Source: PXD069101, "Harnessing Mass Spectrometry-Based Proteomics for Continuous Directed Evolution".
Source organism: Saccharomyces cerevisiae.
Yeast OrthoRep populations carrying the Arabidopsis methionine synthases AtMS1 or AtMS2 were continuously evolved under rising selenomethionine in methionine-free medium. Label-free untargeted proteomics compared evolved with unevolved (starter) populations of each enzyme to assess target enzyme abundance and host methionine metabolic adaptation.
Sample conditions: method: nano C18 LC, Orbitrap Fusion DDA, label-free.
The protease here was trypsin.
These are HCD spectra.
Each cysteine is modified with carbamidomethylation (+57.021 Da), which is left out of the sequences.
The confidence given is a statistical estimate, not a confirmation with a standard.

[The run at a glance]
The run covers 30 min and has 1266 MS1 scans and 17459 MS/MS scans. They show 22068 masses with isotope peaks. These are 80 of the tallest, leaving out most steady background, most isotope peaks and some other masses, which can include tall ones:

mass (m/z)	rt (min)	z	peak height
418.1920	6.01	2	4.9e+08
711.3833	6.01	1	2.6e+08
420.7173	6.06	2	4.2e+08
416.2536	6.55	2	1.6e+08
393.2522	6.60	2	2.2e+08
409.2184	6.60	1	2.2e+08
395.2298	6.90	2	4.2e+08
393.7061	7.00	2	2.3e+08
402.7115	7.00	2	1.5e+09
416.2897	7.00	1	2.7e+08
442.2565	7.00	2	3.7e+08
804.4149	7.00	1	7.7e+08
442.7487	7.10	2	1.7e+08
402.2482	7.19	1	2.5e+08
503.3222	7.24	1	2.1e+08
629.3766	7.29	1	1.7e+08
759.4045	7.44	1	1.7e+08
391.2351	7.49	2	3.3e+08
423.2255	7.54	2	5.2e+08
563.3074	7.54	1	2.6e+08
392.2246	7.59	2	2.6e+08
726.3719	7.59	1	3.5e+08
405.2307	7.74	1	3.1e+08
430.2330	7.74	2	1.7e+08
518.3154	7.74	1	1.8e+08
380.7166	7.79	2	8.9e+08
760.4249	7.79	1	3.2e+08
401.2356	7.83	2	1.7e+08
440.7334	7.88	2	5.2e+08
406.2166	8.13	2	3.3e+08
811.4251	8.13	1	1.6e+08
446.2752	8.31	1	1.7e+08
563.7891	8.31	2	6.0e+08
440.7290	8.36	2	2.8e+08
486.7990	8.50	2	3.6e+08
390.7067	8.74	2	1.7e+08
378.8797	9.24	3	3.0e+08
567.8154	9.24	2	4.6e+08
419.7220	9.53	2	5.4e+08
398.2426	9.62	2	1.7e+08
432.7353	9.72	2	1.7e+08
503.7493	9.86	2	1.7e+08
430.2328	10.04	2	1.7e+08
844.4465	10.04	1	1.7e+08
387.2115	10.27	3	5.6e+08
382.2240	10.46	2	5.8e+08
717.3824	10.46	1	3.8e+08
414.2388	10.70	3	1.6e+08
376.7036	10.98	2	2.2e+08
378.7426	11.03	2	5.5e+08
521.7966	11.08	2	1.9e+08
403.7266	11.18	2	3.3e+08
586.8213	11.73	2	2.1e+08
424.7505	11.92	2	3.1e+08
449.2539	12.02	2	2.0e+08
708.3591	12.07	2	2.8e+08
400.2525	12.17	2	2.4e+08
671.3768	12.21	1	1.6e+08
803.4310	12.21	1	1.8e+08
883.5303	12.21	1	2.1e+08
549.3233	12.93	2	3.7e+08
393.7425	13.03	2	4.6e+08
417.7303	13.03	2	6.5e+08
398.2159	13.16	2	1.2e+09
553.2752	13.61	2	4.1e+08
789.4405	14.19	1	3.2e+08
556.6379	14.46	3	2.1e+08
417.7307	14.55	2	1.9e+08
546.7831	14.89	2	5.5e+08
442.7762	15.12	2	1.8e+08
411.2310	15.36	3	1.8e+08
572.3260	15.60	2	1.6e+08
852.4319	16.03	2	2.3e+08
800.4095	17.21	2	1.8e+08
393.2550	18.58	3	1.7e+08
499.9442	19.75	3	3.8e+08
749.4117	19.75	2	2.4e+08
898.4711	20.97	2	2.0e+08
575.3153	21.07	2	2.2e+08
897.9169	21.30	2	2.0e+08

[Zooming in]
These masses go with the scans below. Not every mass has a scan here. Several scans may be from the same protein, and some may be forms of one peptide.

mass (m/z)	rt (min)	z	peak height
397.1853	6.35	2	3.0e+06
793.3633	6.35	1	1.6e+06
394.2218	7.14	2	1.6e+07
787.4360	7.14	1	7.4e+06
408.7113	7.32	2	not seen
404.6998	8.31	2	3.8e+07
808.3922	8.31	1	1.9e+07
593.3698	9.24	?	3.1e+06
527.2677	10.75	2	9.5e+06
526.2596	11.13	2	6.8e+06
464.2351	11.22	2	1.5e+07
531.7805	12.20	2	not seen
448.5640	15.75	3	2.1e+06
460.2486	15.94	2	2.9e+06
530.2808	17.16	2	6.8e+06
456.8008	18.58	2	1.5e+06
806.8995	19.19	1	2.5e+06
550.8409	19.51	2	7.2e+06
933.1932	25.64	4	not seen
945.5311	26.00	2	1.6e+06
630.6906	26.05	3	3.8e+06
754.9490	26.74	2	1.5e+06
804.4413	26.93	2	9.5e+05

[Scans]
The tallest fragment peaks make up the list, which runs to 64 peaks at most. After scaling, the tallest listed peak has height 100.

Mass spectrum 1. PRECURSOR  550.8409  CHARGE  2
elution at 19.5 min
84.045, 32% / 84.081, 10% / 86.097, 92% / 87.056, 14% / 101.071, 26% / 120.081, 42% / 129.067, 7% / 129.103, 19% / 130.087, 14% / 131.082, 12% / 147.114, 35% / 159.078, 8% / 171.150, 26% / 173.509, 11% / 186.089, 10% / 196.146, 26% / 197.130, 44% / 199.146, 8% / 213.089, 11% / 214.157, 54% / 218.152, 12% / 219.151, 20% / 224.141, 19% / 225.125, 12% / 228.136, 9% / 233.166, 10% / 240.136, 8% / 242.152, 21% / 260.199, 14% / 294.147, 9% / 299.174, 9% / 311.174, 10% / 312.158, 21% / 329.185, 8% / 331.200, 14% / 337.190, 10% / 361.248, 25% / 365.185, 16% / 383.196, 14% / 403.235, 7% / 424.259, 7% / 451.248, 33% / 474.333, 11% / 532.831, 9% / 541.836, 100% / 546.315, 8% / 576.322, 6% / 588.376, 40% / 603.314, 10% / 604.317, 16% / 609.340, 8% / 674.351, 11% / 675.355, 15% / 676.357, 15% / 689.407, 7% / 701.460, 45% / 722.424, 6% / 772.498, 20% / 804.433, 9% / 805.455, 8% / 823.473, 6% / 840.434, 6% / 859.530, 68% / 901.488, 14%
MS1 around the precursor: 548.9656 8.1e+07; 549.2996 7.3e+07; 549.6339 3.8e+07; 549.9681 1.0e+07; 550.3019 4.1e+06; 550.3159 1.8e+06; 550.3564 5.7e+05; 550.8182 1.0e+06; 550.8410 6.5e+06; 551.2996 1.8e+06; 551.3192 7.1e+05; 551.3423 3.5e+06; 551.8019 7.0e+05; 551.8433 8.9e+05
Suggested sequence: QLSALNITIK
Certainty: 0.99
Peak identities: 541.836 -> p-H2O(2+) | 86.097 -> L/I immonium | 859.530 -> y8 | 214.157 -> a2 | 701.460 -> y6 | 588.376 -> y5 | 147.114 -> y1 | 84.045 -> Q-NH3 immonium | 101.071 -> a1 | 361.248 -> y3 | 242.152 -> b2 | 312.158 -> b3-NH3 | 772.498 -> y7 | 224.141 -> b2-H2O | 129.103 -> y1-H2O | 87.056 -> N immonium | 383.196 -> b4-NH3 | 260.199 -> y2 | 130.087 -> y1-NH3 | 225.125 -> b2-NH3 | 131.082 -> int SA-CO | 474.333 -> y4 | 84.081 -> K-NH3 immonium | 311.174 -> b3-H2O | 228.136 -> int LN | 299.174 -> int ALN | 609.340 -> b6-H2O | 159.078 -> int SA | 329.185 -> b3 | 823.473 -> b8-H2O | 722.424 -> b7-H2O

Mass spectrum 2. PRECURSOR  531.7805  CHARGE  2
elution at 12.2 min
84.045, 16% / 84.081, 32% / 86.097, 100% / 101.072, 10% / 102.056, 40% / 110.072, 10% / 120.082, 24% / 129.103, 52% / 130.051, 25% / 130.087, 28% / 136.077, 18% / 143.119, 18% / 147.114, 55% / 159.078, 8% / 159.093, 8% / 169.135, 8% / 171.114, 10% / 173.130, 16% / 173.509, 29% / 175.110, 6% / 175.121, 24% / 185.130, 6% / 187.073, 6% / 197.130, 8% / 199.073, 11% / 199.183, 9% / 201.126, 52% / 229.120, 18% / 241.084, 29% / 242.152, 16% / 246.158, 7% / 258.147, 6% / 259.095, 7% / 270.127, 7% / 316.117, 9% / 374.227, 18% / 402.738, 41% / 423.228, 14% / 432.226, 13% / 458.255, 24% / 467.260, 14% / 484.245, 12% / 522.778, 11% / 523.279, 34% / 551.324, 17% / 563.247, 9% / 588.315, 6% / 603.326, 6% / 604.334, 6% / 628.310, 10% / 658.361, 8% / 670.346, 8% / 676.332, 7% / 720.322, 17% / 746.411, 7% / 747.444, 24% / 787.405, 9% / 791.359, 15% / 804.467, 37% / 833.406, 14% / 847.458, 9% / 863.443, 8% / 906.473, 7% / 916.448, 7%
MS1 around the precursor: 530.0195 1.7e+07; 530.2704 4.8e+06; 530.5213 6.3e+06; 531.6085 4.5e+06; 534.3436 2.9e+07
Suggested sequence: [Acetyl]-SEGPVKFEK
Certainty: 0.99
Peak identities: 147.114 -> y1 | 129.103 -> y1-H2O | 402.738 -> y7(2+) | 102.056 -> a1 | 804.467 -> y7 | 84.081 -> K-NH3 immonium | 241.084 -> b2-H2O | 130.087 -> y1-NH3 | 130.051 -> b1 | 458.255 -> y8-H2O(2+) | 120.082 -> F immonium | 747.444 -> y6 | 374.227 -> y6(2+) | 551.324 -> y4 | 84.045 -> E-H2O immonium | 423.228 -> y3 | 467.260 -> y8(2+) | 522.778 -> p-H2O(2+) | 787.405 -> b7 | 316.117 -> b3 | 259.095 -> b2 | 916.448 -> b8 | 258.147 -> y2-H2O

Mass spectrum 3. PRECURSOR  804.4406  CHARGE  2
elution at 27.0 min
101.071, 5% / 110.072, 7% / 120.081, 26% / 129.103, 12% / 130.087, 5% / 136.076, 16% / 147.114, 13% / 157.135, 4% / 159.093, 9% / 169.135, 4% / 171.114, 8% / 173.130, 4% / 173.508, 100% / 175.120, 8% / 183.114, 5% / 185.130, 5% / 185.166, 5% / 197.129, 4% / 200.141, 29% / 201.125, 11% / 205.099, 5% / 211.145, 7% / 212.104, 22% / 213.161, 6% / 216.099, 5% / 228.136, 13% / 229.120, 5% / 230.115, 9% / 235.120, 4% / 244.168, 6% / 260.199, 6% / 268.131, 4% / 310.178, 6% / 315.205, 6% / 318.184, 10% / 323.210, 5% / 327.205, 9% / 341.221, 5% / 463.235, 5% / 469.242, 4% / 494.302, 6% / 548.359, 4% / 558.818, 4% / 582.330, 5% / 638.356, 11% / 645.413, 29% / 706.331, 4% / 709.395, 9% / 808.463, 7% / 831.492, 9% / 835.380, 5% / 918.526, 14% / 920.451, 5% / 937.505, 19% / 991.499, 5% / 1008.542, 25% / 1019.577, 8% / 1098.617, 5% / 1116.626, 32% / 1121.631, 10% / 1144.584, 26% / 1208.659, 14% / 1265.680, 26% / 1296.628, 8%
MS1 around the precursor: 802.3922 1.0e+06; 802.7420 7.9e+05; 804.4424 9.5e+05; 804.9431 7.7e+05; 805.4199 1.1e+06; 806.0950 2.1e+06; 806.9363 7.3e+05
Suggested sequence: ASALGSLAEVAGSALYK
Certainty: 0.99
Peak identities: 1265.680 -> y13 | 1008.542 -> y10 | 212.104 -> b3-H2O | 937.505 -> y9 | 136.076 -> Y immonium | 1208.659 -> y12 | 147.114 -> y1 | 228.136 -> int VAG | 129.103 -> y1-H2O | 638.356 -> y6 | 1121.631 -> y11 | 709.395 -> y7 | 230.115 -> b3 | 808.463 -> y8 | 494.302 -> y4 | 310.178 -> y2 | 582.330 -> b7-H2O | 130.087 -> y1-NH3 | 216.099 -> int AGS | 469.242 -> b6-H2O

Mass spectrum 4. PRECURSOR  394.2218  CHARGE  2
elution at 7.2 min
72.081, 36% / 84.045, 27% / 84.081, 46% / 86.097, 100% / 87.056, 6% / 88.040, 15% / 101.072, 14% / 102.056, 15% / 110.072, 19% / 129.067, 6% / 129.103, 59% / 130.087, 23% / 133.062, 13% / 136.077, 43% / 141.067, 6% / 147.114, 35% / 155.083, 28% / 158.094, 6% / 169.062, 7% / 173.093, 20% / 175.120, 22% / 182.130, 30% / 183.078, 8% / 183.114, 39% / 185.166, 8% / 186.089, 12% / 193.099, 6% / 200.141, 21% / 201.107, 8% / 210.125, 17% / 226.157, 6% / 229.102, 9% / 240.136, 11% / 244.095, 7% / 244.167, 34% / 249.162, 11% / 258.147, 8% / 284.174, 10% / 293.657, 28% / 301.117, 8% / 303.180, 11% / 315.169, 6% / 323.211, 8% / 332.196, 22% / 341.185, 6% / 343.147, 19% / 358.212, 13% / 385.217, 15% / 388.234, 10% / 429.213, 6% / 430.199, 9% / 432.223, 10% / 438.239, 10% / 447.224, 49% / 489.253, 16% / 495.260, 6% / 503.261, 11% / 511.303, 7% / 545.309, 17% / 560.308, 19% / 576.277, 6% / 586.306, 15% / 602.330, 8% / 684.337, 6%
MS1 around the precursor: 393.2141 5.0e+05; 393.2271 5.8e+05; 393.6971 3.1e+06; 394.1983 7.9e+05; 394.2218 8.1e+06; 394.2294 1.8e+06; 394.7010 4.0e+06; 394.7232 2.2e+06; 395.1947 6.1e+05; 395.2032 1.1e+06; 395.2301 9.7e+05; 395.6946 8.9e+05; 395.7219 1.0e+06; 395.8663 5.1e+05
Suggested sequence: QVLGNKE
Certainty: 0.90
Peak identities: 86.097 -> L/I immonium | 447.224 -> y4 | 84.081 -> K-NH3 immonium | 72.081 -> V immonium | 84.045 -> E-H2O immonium | 200.141 -> a2 | 560.308 -> y5 | 210.125 -> b2-H2O | 385.217 -> p-H2O(2+) | 102.056 -> E immonium | 101.072 -> a1 | 430.199 -> y4-NH3 | 323.211 -> b3-H2O | 258.147 -> y2-H2O | 87.056 -> N immonium | 495.260 -> b5-NH3 | 429.213 -> y4-H2O

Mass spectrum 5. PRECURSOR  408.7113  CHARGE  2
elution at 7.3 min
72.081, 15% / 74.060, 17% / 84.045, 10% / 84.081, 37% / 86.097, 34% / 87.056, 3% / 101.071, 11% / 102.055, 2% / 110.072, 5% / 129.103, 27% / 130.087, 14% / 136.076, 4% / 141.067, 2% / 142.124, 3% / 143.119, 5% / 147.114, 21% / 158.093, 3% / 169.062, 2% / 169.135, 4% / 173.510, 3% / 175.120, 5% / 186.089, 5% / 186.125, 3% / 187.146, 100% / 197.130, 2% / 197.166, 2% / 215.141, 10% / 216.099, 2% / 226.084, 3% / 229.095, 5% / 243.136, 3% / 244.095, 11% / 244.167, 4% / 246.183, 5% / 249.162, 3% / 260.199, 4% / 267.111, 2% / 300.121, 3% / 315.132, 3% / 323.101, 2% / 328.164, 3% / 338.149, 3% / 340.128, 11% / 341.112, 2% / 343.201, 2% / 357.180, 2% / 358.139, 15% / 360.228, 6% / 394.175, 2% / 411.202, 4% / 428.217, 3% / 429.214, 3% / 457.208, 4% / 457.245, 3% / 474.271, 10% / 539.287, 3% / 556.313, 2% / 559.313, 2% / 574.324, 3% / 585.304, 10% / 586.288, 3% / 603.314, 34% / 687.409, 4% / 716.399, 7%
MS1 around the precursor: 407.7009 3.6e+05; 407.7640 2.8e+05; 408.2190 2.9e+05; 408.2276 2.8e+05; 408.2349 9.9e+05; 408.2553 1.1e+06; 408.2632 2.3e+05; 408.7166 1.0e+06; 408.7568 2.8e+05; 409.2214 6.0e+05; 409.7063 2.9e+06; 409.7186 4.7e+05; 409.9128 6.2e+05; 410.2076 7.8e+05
Suggested sequence: TNEPLDK
Certainty: 0.60
Peak identities: 84.081 -> K-NH3 immonium | 86.097 -> L/I immonium | 129.103 -> y1-H2O | 147.114 -> y1 | 74.060 -> a1 | 130.087 -> y1-NH3 | 84.045 -> E-H2O immonium | 87.056 -> N immonium | 102.055 -> E immonium | 216.099 -> b2

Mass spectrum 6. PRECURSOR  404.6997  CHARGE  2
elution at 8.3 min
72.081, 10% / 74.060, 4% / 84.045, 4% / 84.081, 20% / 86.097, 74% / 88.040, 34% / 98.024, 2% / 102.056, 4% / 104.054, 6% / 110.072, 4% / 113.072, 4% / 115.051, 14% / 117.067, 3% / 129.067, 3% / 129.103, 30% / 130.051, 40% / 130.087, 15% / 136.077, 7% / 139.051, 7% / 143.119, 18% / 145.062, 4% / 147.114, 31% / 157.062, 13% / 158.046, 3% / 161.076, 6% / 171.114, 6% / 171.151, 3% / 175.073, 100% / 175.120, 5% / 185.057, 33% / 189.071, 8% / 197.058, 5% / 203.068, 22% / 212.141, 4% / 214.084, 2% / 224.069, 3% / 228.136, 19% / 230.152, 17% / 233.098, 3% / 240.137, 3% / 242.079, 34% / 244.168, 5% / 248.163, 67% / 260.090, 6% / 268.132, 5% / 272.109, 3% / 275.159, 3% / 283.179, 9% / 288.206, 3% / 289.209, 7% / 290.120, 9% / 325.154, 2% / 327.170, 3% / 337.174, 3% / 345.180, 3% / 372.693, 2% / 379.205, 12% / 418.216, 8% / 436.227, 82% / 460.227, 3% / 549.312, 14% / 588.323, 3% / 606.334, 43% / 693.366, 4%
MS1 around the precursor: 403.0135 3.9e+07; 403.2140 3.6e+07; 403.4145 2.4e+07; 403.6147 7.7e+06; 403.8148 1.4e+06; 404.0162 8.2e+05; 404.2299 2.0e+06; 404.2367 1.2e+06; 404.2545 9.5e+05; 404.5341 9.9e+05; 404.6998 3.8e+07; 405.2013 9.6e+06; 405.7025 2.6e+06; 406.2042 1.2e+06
Suggested sequence: DSGIGMTK
Certainty: 0.99
Peak identities: 175.073 -> a2 | 436.227 -> y4 | 86.097 -> L/I immonium | 248.163 -> y2 | 606.334 -> y6 | 88.040 -> a1 | 242.079 -> b3-H2O | 185.057 -> b2-H2O | 147.114 -> y1 | 129.103 -> y1-H2O | 203.068 -> b2 | 84.081 -> K-NH3 immonium | 228.136 -> int GIG | 143.119 -> int GI-CO | 230.152 -> y2-H2O | 130.087 -> y1-NH3 | 549.312 -> y5 | 379.205 -> y3 | 290.120 -> int GMT | 418.216 -> y4-H2O | 189.071 -> int GM | 104.054 -> M immonium | 260.090 -> b3 | 161.076 -> int GM-CO | 171.114 -> int GI | 693.366 -> y7 | 145.062 -> int SG | 74.060 -> T immonium | 588.323 -> y6-H2O | 233.098 -> int MT | 117.067 -> int SG-CO | 275.159 -> y5(2+) | 272.109 -> int GMT-H2O

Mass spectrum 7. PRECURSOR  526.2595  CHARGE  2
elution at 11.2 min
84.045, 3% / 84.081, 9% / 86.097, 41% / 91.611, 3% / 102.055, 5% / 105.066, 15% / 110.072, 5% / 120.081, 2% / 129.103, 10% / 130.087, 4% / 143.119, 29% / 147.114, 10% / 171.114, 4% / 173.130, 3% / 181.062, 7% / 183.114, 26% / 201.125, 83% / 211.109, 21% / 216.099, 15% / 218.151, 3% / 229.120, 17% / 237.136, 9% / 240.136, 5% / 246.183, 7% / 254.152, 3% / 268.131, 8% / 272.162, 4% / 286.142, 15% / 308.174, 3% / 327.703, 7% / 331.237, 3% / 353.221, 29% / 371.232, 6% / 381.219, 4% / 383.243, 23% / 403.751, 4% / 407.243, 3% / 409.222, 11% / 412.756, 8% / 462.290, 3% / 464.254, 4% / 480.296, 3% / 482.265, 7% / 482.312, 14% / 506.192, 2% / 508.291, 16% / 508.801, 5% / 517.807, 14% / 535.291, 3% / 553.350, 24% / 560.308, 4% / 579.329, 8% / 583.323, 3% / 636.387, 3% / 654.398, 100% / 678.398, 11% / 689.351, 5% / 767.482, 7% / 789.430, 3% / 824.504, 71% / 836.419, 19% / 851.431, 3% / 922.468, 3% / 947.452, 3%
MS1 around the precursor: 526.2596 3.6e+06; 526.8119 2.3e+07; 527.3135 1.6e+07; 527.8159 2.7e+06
Suggested sequence: SQFENDLAK
Certainty: 0.99
Peak identities: 201.125 -> y2-NH3 | 86.097 -> L/I immonium | 836.419 -> y7 | 216.099 -> b2 | 147.114 -> y1 | 129.103 -> y1-H2O | 84.081 -> K-NH3 immonium | 689.351 -> y6 | 102.055 -> E immonium | 130.087 -> y1-NH3 | 560.308 -> y5 | 947.452 -> y8-NH3 | 218.151 -> y2 | 84.045 -> E-H2O immonium | 331.237 -> y3 | 506.192 -> int FEND | 120.081 -> F immonium

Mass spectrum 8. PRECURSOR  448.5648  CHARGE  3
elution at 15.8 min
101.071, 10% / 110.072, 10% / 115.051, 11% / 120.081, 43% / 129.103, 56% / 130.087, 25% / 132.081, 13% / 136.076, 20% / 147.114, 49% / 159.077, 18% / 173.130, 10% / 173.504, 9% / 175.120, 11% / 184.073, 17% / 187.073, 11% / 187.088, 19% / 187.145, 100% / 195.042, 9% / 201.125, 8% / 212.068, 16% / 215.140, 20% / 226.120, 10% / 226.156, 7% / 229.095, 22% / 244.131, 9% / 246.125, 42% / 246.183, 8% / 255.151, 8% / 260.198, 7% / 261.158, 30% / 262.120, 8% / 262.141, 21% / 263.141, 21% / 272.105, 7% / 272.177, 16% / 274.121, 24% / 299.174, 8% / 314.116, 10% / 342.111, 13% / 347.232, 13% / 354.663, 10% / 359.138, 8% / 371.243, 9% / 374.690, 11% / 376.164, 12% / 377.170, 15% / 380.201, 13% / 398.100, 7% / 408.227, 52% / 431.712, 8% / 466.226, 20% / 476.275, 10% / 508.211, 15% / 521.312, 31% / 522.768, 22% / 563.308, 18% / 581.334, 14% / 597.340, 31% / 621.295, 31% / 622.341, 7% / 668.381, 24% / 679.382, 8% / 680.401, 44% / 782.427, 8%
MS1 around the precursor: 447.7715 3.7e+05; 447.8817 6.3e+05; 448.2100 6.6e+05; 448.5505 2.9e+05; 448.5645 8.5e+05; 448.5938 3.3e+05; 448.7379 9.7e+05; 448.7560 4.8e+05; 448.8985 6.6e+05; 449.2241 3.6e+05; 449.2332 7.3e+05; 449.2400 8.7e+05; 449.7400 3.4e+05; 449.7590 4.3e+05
Suggested sequence: DALLGDHSNFVR
Certainty: 0.90
Peak identities: 120.081 -> F immonium | 522.768 -> y9(2+) | 466.226 -> y8(2+) | 159.077 -> a2 | 380.201 -> y6(2+) | 175.120 -> y1 | 187.073 -> b2 | 110.072 -> H immonium | 622.341 -> y5

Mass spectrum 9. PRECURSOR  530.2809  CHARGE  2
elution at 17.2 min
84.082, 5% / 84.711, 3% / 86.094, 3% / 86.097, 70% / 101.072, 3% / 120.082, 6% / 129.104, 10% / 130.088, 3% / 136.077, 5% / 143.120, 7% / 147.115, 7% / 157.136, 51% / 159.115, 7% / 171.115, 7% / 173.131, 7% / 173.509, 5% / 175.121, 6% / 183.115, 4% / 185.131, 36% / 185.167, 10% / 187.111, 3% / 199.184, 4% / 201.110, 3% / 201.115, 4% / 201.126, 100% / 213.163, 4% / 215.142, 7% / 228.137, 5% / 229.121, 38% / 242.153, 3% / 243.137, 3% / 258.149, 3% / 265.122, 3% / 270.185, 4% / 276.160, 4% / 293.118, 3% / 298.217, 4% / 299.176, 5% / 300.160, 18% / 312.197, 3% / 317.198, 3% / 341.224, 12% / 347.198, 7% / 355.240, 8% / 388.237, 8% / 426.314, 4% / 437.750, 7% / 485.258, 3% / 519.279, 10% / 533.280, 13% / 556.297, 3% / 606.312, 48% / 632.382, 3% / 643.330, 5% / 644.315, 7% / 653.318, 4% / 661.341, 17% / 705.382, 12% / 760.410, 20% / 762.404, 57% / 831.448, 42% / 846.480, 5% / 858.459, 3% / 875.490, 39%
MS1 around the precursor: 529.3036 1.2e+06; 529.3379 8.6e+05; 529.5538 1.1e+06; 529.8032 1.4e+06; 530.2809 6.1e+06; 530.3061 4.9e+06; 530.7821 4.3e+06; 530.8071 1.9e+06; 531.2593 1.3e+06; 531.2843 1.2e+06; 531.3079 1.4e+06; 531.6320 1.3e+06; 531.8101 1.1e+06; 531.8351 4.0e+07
Suggested sequence: DLAVQWAEK
Certainty: 0.99
Peak identities: 201.126 -> a2 | 86.097 -> L/I immonium | 157.136 -> int LA-CO | 831.448 -> y7 | 229.121 -> b2 | 185.131 -> int LA | 760.410 -> y6 | 300.160 -> b3 | 661.341 -> y5 | 533.280 -> y4 | 129.104 -> y1-H2O | 644.315 -> y5-NH3 | 143.120 -> int AV-CO | 147.115 -> y1 | 347.198 -> y3 | 171.115 -> int AV | 299.176 -> int AVQ | 228.137 -> int VQ | 643.330 -> y5-H2O | 84.082 -> K-NH3 immonium | 276.160 -> y2 | 130.088 -> y1-NH3 | 485.258 -> int AVQW | 258.149 -> y2-H2O | 101.072 -> Q immonium

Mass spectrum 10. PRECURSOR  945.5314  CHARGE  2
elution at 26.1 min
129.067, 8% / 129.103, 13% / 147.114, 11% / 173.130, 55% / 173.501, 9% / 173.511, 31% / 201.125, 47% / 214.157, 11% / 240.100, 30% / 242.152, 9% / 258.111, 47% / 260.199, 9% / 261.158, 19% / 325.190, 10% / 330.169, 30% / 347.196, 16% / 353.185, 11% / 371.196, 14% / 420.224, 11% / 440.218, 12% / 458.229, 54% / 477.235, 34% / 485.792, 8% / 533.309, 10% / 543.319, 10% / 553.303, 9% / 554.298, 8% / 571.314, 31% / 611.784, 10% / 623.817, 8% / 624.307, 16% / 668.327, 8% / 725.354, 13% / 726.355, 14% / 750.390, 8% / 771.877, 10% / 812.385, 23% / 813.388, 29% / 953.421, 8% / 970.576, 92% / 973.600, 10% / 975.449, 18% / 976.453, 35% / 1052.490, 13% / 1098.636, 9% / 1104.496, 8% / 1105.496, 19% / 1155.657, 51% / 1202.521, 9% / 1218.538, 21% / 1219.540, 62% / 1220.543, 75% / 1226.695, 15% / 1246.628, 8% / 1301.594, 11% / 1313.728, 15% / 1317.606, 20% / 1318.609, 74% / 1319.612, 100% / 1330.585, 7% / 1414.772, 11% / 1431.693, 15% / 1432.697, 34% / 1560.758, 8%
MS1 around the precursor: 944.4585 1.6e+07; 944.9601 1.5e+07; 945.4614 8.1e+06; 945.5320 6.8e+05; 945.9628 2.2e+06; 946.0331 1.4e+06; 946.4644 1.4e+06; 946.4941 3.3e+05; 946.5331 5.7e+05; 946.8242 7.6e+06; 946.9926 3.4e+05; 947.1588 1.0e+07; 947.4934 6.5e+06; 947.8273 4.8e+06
Suggested sequence: SALSDSDKITLDVATLIK
Certainty: 0.60
Peak identities: 129.103 -> y1-H2O | 147.114 -> y1 | 973.600 -> y9 | 260.199 -> y2 | 750.390 -> b15-H2O(2+) | 1246.628 -> b12 | 623.817 -> b12(2+)

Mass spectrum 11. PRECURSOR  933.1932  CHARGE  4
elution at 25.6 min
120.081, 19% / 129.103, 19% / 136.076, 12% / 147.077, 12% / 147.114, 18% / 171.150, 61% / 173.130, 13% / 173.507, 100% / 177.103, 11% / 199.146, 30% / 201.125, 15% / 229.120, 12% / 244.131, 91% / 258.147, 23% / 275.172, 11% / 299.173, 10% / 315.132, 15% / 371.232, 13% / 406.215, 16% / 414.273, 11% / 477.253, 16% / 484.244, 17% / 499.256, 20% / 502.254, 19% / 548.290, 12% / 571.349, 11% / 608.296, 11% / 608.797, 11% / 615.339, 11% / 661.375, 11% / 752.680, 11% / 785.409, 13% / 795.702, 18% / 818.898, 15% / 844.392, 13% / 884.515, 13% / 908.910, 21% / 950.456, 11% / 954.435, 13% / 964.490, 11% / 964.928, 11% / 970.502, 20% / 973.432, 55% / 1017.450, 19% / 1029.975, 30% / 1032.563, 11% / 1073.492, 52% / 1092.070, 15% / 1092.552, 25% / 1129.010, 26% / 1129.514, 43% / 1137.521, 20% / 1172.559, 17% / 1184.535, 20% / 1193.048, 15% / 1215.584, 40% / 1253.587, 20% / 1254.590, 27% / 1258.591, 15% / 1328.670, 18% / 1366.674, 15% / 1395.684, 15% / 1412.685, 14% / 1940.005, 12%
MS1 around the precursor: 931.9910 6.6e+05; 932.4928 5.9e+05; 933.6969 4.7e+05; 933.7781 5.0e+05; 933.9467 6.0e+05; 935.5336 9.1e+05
Suggested sequence: VVEDDKVSLDDLQQSIEEDEDHVQSTDIAAMQK
Certainty: 0.99
Peak identities: 244.131 -> int DK | 171.150 -> a2 | 973.432 -> y17(2+) | 1073.492 -> y19(2+) | 1129.514 -> y20-NH3(2+) iso1 | 1215.584 -> b11 | 199.146 -> b2 | 1029.975 -> y18(2+) | 1129.010 -> y20-NH3(2+) | 1092.552 -> y10 | 258.147 -> y2-NH3 | 908.910 -> y16(2+) | 1137.521 -> y20(2+) | 129.103 -> y1-H2O | 1328.670 -> b12 | 147.114 -> y1 | 477.253 -> y4 | 406.215 -> y3 | 201.125 -> int SL | 785.409 -> b7 | 173.130 -> int SL-CO | 844.392 -> y15(2+) | 229.120 -> int VE | 548.290 -> y5 | 964.490 -> y9 | 608.797 -> b11(2+) iso1 | 275.172 -> y2 | 661.375 -> y6 | 964.928 -> y17-NH3(2+) | 608.296 -> b11(2+)

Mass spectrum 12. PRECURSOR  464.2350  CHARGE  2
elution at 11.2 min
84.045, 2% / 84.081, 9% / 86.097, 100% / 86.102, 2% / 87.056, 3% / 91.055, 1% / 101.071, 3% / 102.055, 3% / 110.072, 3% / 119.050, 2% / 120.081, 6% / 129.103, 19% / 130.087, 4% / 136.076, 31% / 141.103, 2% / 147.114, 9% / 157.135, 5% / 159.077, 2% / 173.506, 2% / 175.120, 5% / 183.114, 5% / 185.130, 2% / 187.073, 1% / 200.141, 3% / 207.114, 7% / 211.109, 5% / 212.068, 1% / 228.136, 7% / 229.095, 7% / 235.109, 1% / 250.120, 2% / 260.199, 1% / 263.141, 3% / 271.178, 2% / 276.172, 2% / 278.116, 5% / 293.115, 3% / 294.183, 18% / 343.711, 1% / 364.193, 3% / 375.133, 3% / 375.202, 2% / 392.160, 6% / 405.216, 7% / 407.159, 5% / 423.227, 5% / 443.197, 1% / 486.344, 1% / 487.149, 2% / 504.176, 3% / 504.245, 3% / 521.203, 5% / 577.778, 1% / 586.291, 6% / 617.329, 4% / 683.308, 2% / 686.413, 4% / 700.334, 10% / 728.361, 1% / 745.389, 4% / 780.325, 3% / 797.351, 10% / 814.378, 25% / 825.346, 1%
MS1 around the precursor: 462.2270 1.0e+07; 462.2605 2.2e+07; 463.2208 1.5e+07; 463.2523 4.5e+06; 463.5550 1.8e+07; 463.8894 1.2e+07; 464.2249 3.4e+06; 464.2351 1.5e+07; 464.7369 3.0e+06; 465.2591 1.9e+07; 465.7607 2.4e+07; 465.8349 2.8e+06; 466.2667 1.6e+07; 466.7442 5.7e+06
Suggested sequence: INNYEFK
Certainty: 0.99
Peak identities: 86.097 -> L/I immonium | 136.076 -> Y immonium | 814.378 -> y6 | 129.103 -> y1-H2O | 294.183 -> y2 | 700.334 -> y5 | 797.351 -> y6-NH3 | 147.114 -> y1 | 84.081 -> K-NH3 immonium | 229.095 -> int NN | 228.136 -> b2 | 405.216 -> y3-H2O | 120.081 -> F immonium | 586.291 -> y4 | 392.160 -> int NNY | 423.227 -> y3 | 407.159 -> int NYE | 211.109 -> b2-NH3 | 521.203 -> int NNYE | 278.116 -> int NY | 130.087 -> y1-NH3 | 87.056 -> N immonium | 102.055 -> E immonium | 293.115 -> int YE | 200.141 -> a2 | 250.120 -> int NY-CO | 84.045 -> E-H2O immonium | 683.308 -> y5-NH3 | 276.172 -> y2-H2O

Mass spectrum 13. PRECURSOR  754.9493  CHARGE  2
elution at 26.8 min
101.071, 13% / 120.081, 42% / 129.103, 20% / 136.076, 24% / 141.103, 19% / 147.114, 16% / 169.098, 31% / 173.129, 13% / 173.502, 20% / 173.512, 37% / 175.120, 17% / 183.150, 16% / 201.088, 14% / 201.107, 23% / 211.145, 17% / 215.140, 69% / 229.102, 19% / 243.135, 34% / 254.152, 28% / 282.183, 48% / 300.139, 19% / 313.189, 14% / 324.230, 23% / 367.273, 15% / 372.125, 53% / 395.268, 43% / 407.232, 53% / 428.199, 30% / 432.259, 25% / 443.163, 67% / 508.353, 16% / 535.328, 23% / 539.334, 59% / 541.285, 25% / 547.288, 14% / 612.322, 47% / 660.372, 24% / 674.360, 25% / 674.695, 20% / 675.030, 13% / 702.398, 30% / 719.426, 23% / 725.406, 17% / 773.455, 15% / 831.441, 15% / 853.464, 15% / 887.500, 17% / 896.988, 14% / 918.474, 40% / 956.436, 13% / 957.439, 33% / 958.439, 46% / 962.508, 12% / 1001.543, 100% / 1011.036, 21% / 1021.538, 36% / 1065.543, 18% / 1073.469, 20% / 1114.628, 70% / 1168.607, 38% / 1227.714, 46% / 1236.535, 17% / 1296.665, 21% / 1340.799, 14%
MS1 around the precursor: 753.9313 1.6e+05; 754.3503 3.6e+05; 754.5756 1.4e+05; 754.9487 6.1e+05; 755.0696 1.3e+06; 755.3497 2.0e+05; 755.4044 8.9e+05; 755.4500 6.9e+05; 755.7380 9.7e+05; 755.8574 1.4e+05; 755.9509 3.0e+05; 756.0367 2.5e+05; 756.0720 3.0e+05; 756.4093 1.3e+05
Suggested sequence: APILINNLLDSGIR
Certainty: 0.99
Peak identities: 1001.543 -> y9 | 1114.628 -> y10 | 282.183 -> b3 | 1227.714 -> y11 | 395.268 -> b4 | 169.098 -> b2 | 432.259 -> y4 | 660.372 -> y6 | 719.426 -> y13(2+) | 324.230 -> int PIL | 141.103 -> a2 | 175.120 -> y1 | 887.500 -> y8 | 508.353 -> b5 | 367.273 -> a4 | 773.455 -> y7 | 547.288 -> y5 | 1340.799 -> y12
Another precursor seems to contribute: LEPMAQLAIQFGNDSIKPYK (3+), giving 147.114 -> y1 | 243.135 -> b2 | 407.232 -> y3 | 535.328 -> y4 | 1021.538 -> y9 | 1168.607 -> y10 | 1296.665 -> y11

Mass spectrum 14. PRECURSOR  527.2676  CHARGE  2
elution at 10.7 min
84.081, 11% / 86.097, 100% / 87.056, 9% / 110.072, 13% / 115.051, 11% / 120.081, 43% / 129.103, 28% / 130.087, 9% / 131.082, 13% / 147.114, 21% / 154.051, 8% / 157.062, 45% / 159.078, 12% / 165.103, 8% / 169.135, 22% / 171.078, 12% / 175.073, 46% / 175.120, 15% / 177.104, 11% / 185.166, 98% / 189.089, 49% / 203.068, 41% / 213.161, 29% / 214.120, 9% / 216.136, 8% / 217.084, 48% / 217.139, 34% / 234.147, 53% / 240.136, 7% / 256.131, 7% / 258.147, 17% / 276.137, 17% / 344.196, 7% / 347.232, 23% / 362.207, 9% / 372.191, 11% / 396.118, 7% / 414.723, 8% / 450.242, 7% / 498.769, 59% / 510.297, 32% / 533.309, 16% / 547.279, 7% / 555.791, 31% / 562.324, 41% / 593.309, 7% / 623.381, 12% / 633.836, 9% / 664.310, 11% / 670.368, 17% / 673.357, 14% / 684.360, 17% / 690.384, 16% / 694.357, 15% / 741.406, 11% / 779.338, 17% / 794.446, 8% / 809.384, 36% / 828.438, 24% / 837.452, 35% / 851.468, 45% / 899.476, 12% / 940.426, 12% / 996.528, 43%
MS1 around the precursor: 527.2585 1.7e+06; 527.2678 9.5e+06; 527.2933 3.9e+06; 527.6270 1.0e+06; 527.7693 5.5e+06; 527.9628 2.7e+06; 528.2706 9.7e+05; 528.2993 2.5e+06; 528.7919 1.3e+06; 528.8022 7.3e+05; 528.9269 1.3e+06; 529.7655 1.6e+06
Suggested sequence: SDGGNIYLSK
Certainty: 0.99
Peak identities: 86.097 -> L/I immonium | 234.147 -> y2 | 175.073 -> a2 | 851.468 -> y8 | 203.068 -> b2 | 510.297 -> y4 | 129.103 -> y1-H2O | 347.232 -> y3 | 147.114 -> y1 | 623.381 -> y5 | 84.081 -> K-NH3 immonium | 130.087 -> y1-NH3 | 87.056 -> N immonium | 794.446 -> y7 | 216.136 -> y2-H2O
Another precursor seems to contribute: SEFQSLQSK (2+), giving 217.084 -> b2 | 362.207 -> y3 | 562.324 -> y5 | 690.384 -> y6 | 837.452 -> y7

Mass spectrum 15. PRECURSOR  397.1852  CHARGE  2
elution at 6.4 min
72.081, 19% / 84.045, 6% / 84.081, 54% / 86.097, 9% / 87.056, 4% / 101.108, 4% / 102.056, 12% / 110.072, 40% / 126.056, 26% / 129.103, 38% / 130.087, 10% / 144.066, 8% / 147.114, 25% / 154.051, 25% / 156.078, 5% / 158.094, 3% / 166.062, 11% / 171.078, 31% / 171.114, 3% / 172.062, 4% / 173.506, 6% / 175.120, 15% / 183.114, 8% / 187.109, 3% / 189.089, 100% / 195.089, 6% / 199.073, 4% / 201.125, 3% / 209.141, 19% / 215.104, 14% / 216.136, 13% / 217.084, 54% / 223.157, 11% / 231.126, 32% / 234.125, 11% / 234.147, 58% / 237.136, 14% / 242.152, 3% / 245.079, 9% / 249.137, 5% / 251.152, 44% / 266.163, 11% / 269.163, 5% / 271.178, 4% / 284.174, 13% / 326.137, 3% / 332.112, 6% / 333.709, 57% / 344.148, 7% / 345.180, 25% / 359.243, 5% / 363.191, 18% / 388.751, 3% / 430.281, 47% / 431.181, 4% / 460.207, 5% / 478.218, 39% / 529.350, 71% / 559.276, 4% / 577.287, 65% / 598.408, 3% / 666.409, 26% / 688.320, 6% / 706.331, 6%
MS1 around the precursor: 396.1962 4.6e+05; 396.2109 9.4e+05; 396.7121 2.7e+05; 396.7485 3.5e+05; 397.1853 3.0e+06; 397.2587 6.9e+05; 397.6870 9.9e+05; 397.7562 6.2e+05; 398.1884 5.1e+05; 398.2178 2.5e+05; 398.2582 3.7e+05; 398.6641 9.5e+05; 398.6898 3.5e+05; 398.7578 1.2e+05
Suggested sequence: SEVDESK
Certainty: 0.99
Peak identities: 189.089 -> a2 | 577.287 -> y5 | 234.147 -> y2 | 217.084 -> b2 | 84.081 -> K-NH3 immonium | 478.218 -> y4 | 129.103 -> y1-H2O | 345.180 -> y3-H2O | 147.114 -> y1 | 72.081 -> V immonium | 363.191 -> y3 | 216.136 -> y2-H2O | 102.056 -> E immonium | 130.087 -> y1-NH3 | 344.148 -> int EVD | 706.331 -> y6 | 688.320 -> y6-H2O | 332.112 -> int DES | 84.045 -> E-H2O immonium | 460.207 -> y4-H2O | 101.108 -> K immonium | 199.073 -> b2-H2O | 559.276 -> y5-H2O | 431.181 -> b4 | 326.137 -> int EVD-H2O
Another precursor seems to contribute: KHVAALR (2+), giving 175.120 -> y1 | 266.163 -> b2 | 359.243 -> y3 | 430.281 -> y4 | 529.350 -> y5 | 666.409 -> y6

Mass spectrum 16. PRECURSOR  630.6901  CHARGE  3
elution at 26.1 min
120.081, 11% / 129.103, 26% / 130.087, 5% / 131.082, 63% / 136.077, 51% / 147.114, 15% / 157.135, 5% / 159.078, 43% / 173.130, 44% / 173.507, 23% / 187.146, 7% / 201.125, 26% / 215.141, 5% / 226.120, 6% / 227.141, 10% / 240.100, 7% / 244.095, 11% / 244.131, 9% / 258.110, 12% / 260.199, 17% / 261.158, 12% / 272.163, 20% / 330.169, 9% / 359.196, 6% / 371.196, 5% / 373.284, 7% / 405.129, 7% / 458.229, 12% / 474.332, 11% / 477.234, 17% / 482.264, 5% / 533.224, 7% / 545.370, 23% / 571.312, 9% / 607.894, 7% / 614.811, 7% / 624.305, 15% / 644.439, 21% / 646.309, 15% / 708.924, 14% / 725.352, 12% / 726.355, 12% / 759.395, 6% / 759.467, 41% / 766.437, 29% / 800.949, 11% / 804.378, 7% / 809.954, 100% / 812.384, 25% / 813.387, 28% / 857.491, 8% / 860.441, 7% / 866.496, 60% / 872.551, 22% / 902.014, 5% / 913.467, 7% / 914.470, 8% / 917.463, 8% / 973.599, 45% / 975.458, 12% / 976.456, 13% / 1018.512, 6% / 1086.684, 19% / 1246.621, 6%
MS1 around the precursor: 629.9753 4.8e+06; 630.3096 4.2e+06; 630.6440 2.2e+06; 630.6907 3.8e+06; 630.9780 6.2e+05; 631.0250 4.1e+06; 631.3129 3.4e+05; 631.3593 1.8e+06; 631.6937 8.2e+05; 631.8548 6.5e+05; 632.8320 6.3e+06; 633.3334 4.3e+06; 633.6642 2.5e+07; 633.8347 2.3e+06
Suggested sequence: SALSDSDKITLDVATLIK
Certainty: 0.99
Peak identities: 809.954 -> y15(2+) | 131.082 -> a2 | 866.496 -> y16(2+) | 973.599 -> y9 | 173.130 -> int LS-CO | 159.078 -> b2 | 759.467 -> y7 | 766.437 -> y14(2+) | 129.103 -> y1-H2O | 201.125 -> int LS | 545.370 -> y5 | 872.551 -> y8 | 644.439 -> y6 | 272.163 -> b3 | 1086.684 -> y10 | 260.199 -> y2 | 147.114 -> y1 | 708.924 -> y13(2+) | 474.332 -> y4 | 800.949 -> y15-H2O(2+) | 244.131 -> int DK | 330.169 -> int TLD | 917.463 -> b9 | 857.491 -> y16-H2O(2+) | 607.894 -> y11(2+) | 373.284 -> y3 | 614.811 -> b12-H2O(2+) | 187.146 -> y3(2+) | 804.378 -> b8 | 405.129 -> int SDSD | 1018.512 -> b10 | 359.196 -> b4 | 759.395 -> b15(2+) | 1246.621 -> b12 | 130.087 -> y1-NH3 | 215.141 -> int IT | 902.014 -> y17(2+)

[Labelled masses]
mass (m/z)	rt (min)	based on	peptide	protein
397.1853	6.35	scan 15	SEVDESK	SEC14
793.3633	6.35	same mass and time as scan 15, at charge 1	SEVDESK	SEC14
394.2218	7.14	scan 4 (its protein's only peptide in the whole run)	QVLGNKE	NMA1 (rests on one peptide)
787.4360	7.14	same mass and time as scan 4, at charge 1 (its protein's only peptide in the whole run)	QVLGNKE	NMA1 (rests on one peptide)
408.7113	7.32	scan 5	TNEPLDK (uncertain)	SDH5, if the peptide is right
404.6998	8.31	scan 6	DSGIGMTK	HSC82 (or a close relative)
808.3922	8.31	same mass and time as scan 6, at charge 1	DSGIGMTK	HSC82 (or a close relative)
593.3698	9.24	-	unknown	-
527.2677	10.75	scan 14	SDGGNIYLSK	SRV2
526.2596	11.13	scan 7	SQFENDLAK	ADE8
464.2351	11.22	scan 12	INNYEFK	YDR341C
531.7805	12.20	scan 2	[Acetyl]-SEGPVKFEK	ZWF1
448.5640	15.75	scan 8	DALLGDHSNFVR	ZWF1
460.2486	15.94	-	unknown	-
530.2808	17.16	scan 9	DLAVQWAEK	YDR341C
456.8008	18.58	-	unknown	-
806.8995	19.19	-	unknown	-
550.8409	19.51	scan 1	QLSALNITIK	DED81
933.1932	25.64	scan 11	VVEDDKVSLDDLQQSIEEDEDHVQSTDIAAMQK	EFB1
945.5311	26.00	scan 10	SALSDSDKITLDVATLIK (uncertain)	VMA1, if the peptide is right
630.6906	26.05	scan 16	SALSDSDKITLDVATLIK	VMA1
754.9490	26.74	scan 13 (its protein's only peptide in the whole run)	APILINNLLDSGIR	AIM46 (rests on one peptide)
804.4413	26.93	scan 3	ASALGSLAEVAGSALYK	GCN1

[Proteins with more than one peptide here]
- Scans 2 and 8: 2 peptides of Glucose-6-phosphate 1-dehydrogenase (ZWF1, P11412). These scans cover residues 2-10 and 425-436 of its 505 residues.
- Scans 9 and 12: 2 peptides of Arginine--tRNA ligase, cytoplasmic (YDR341C, Q05506). These scans cover residues 85-93 and 468-474 of its 607 residues.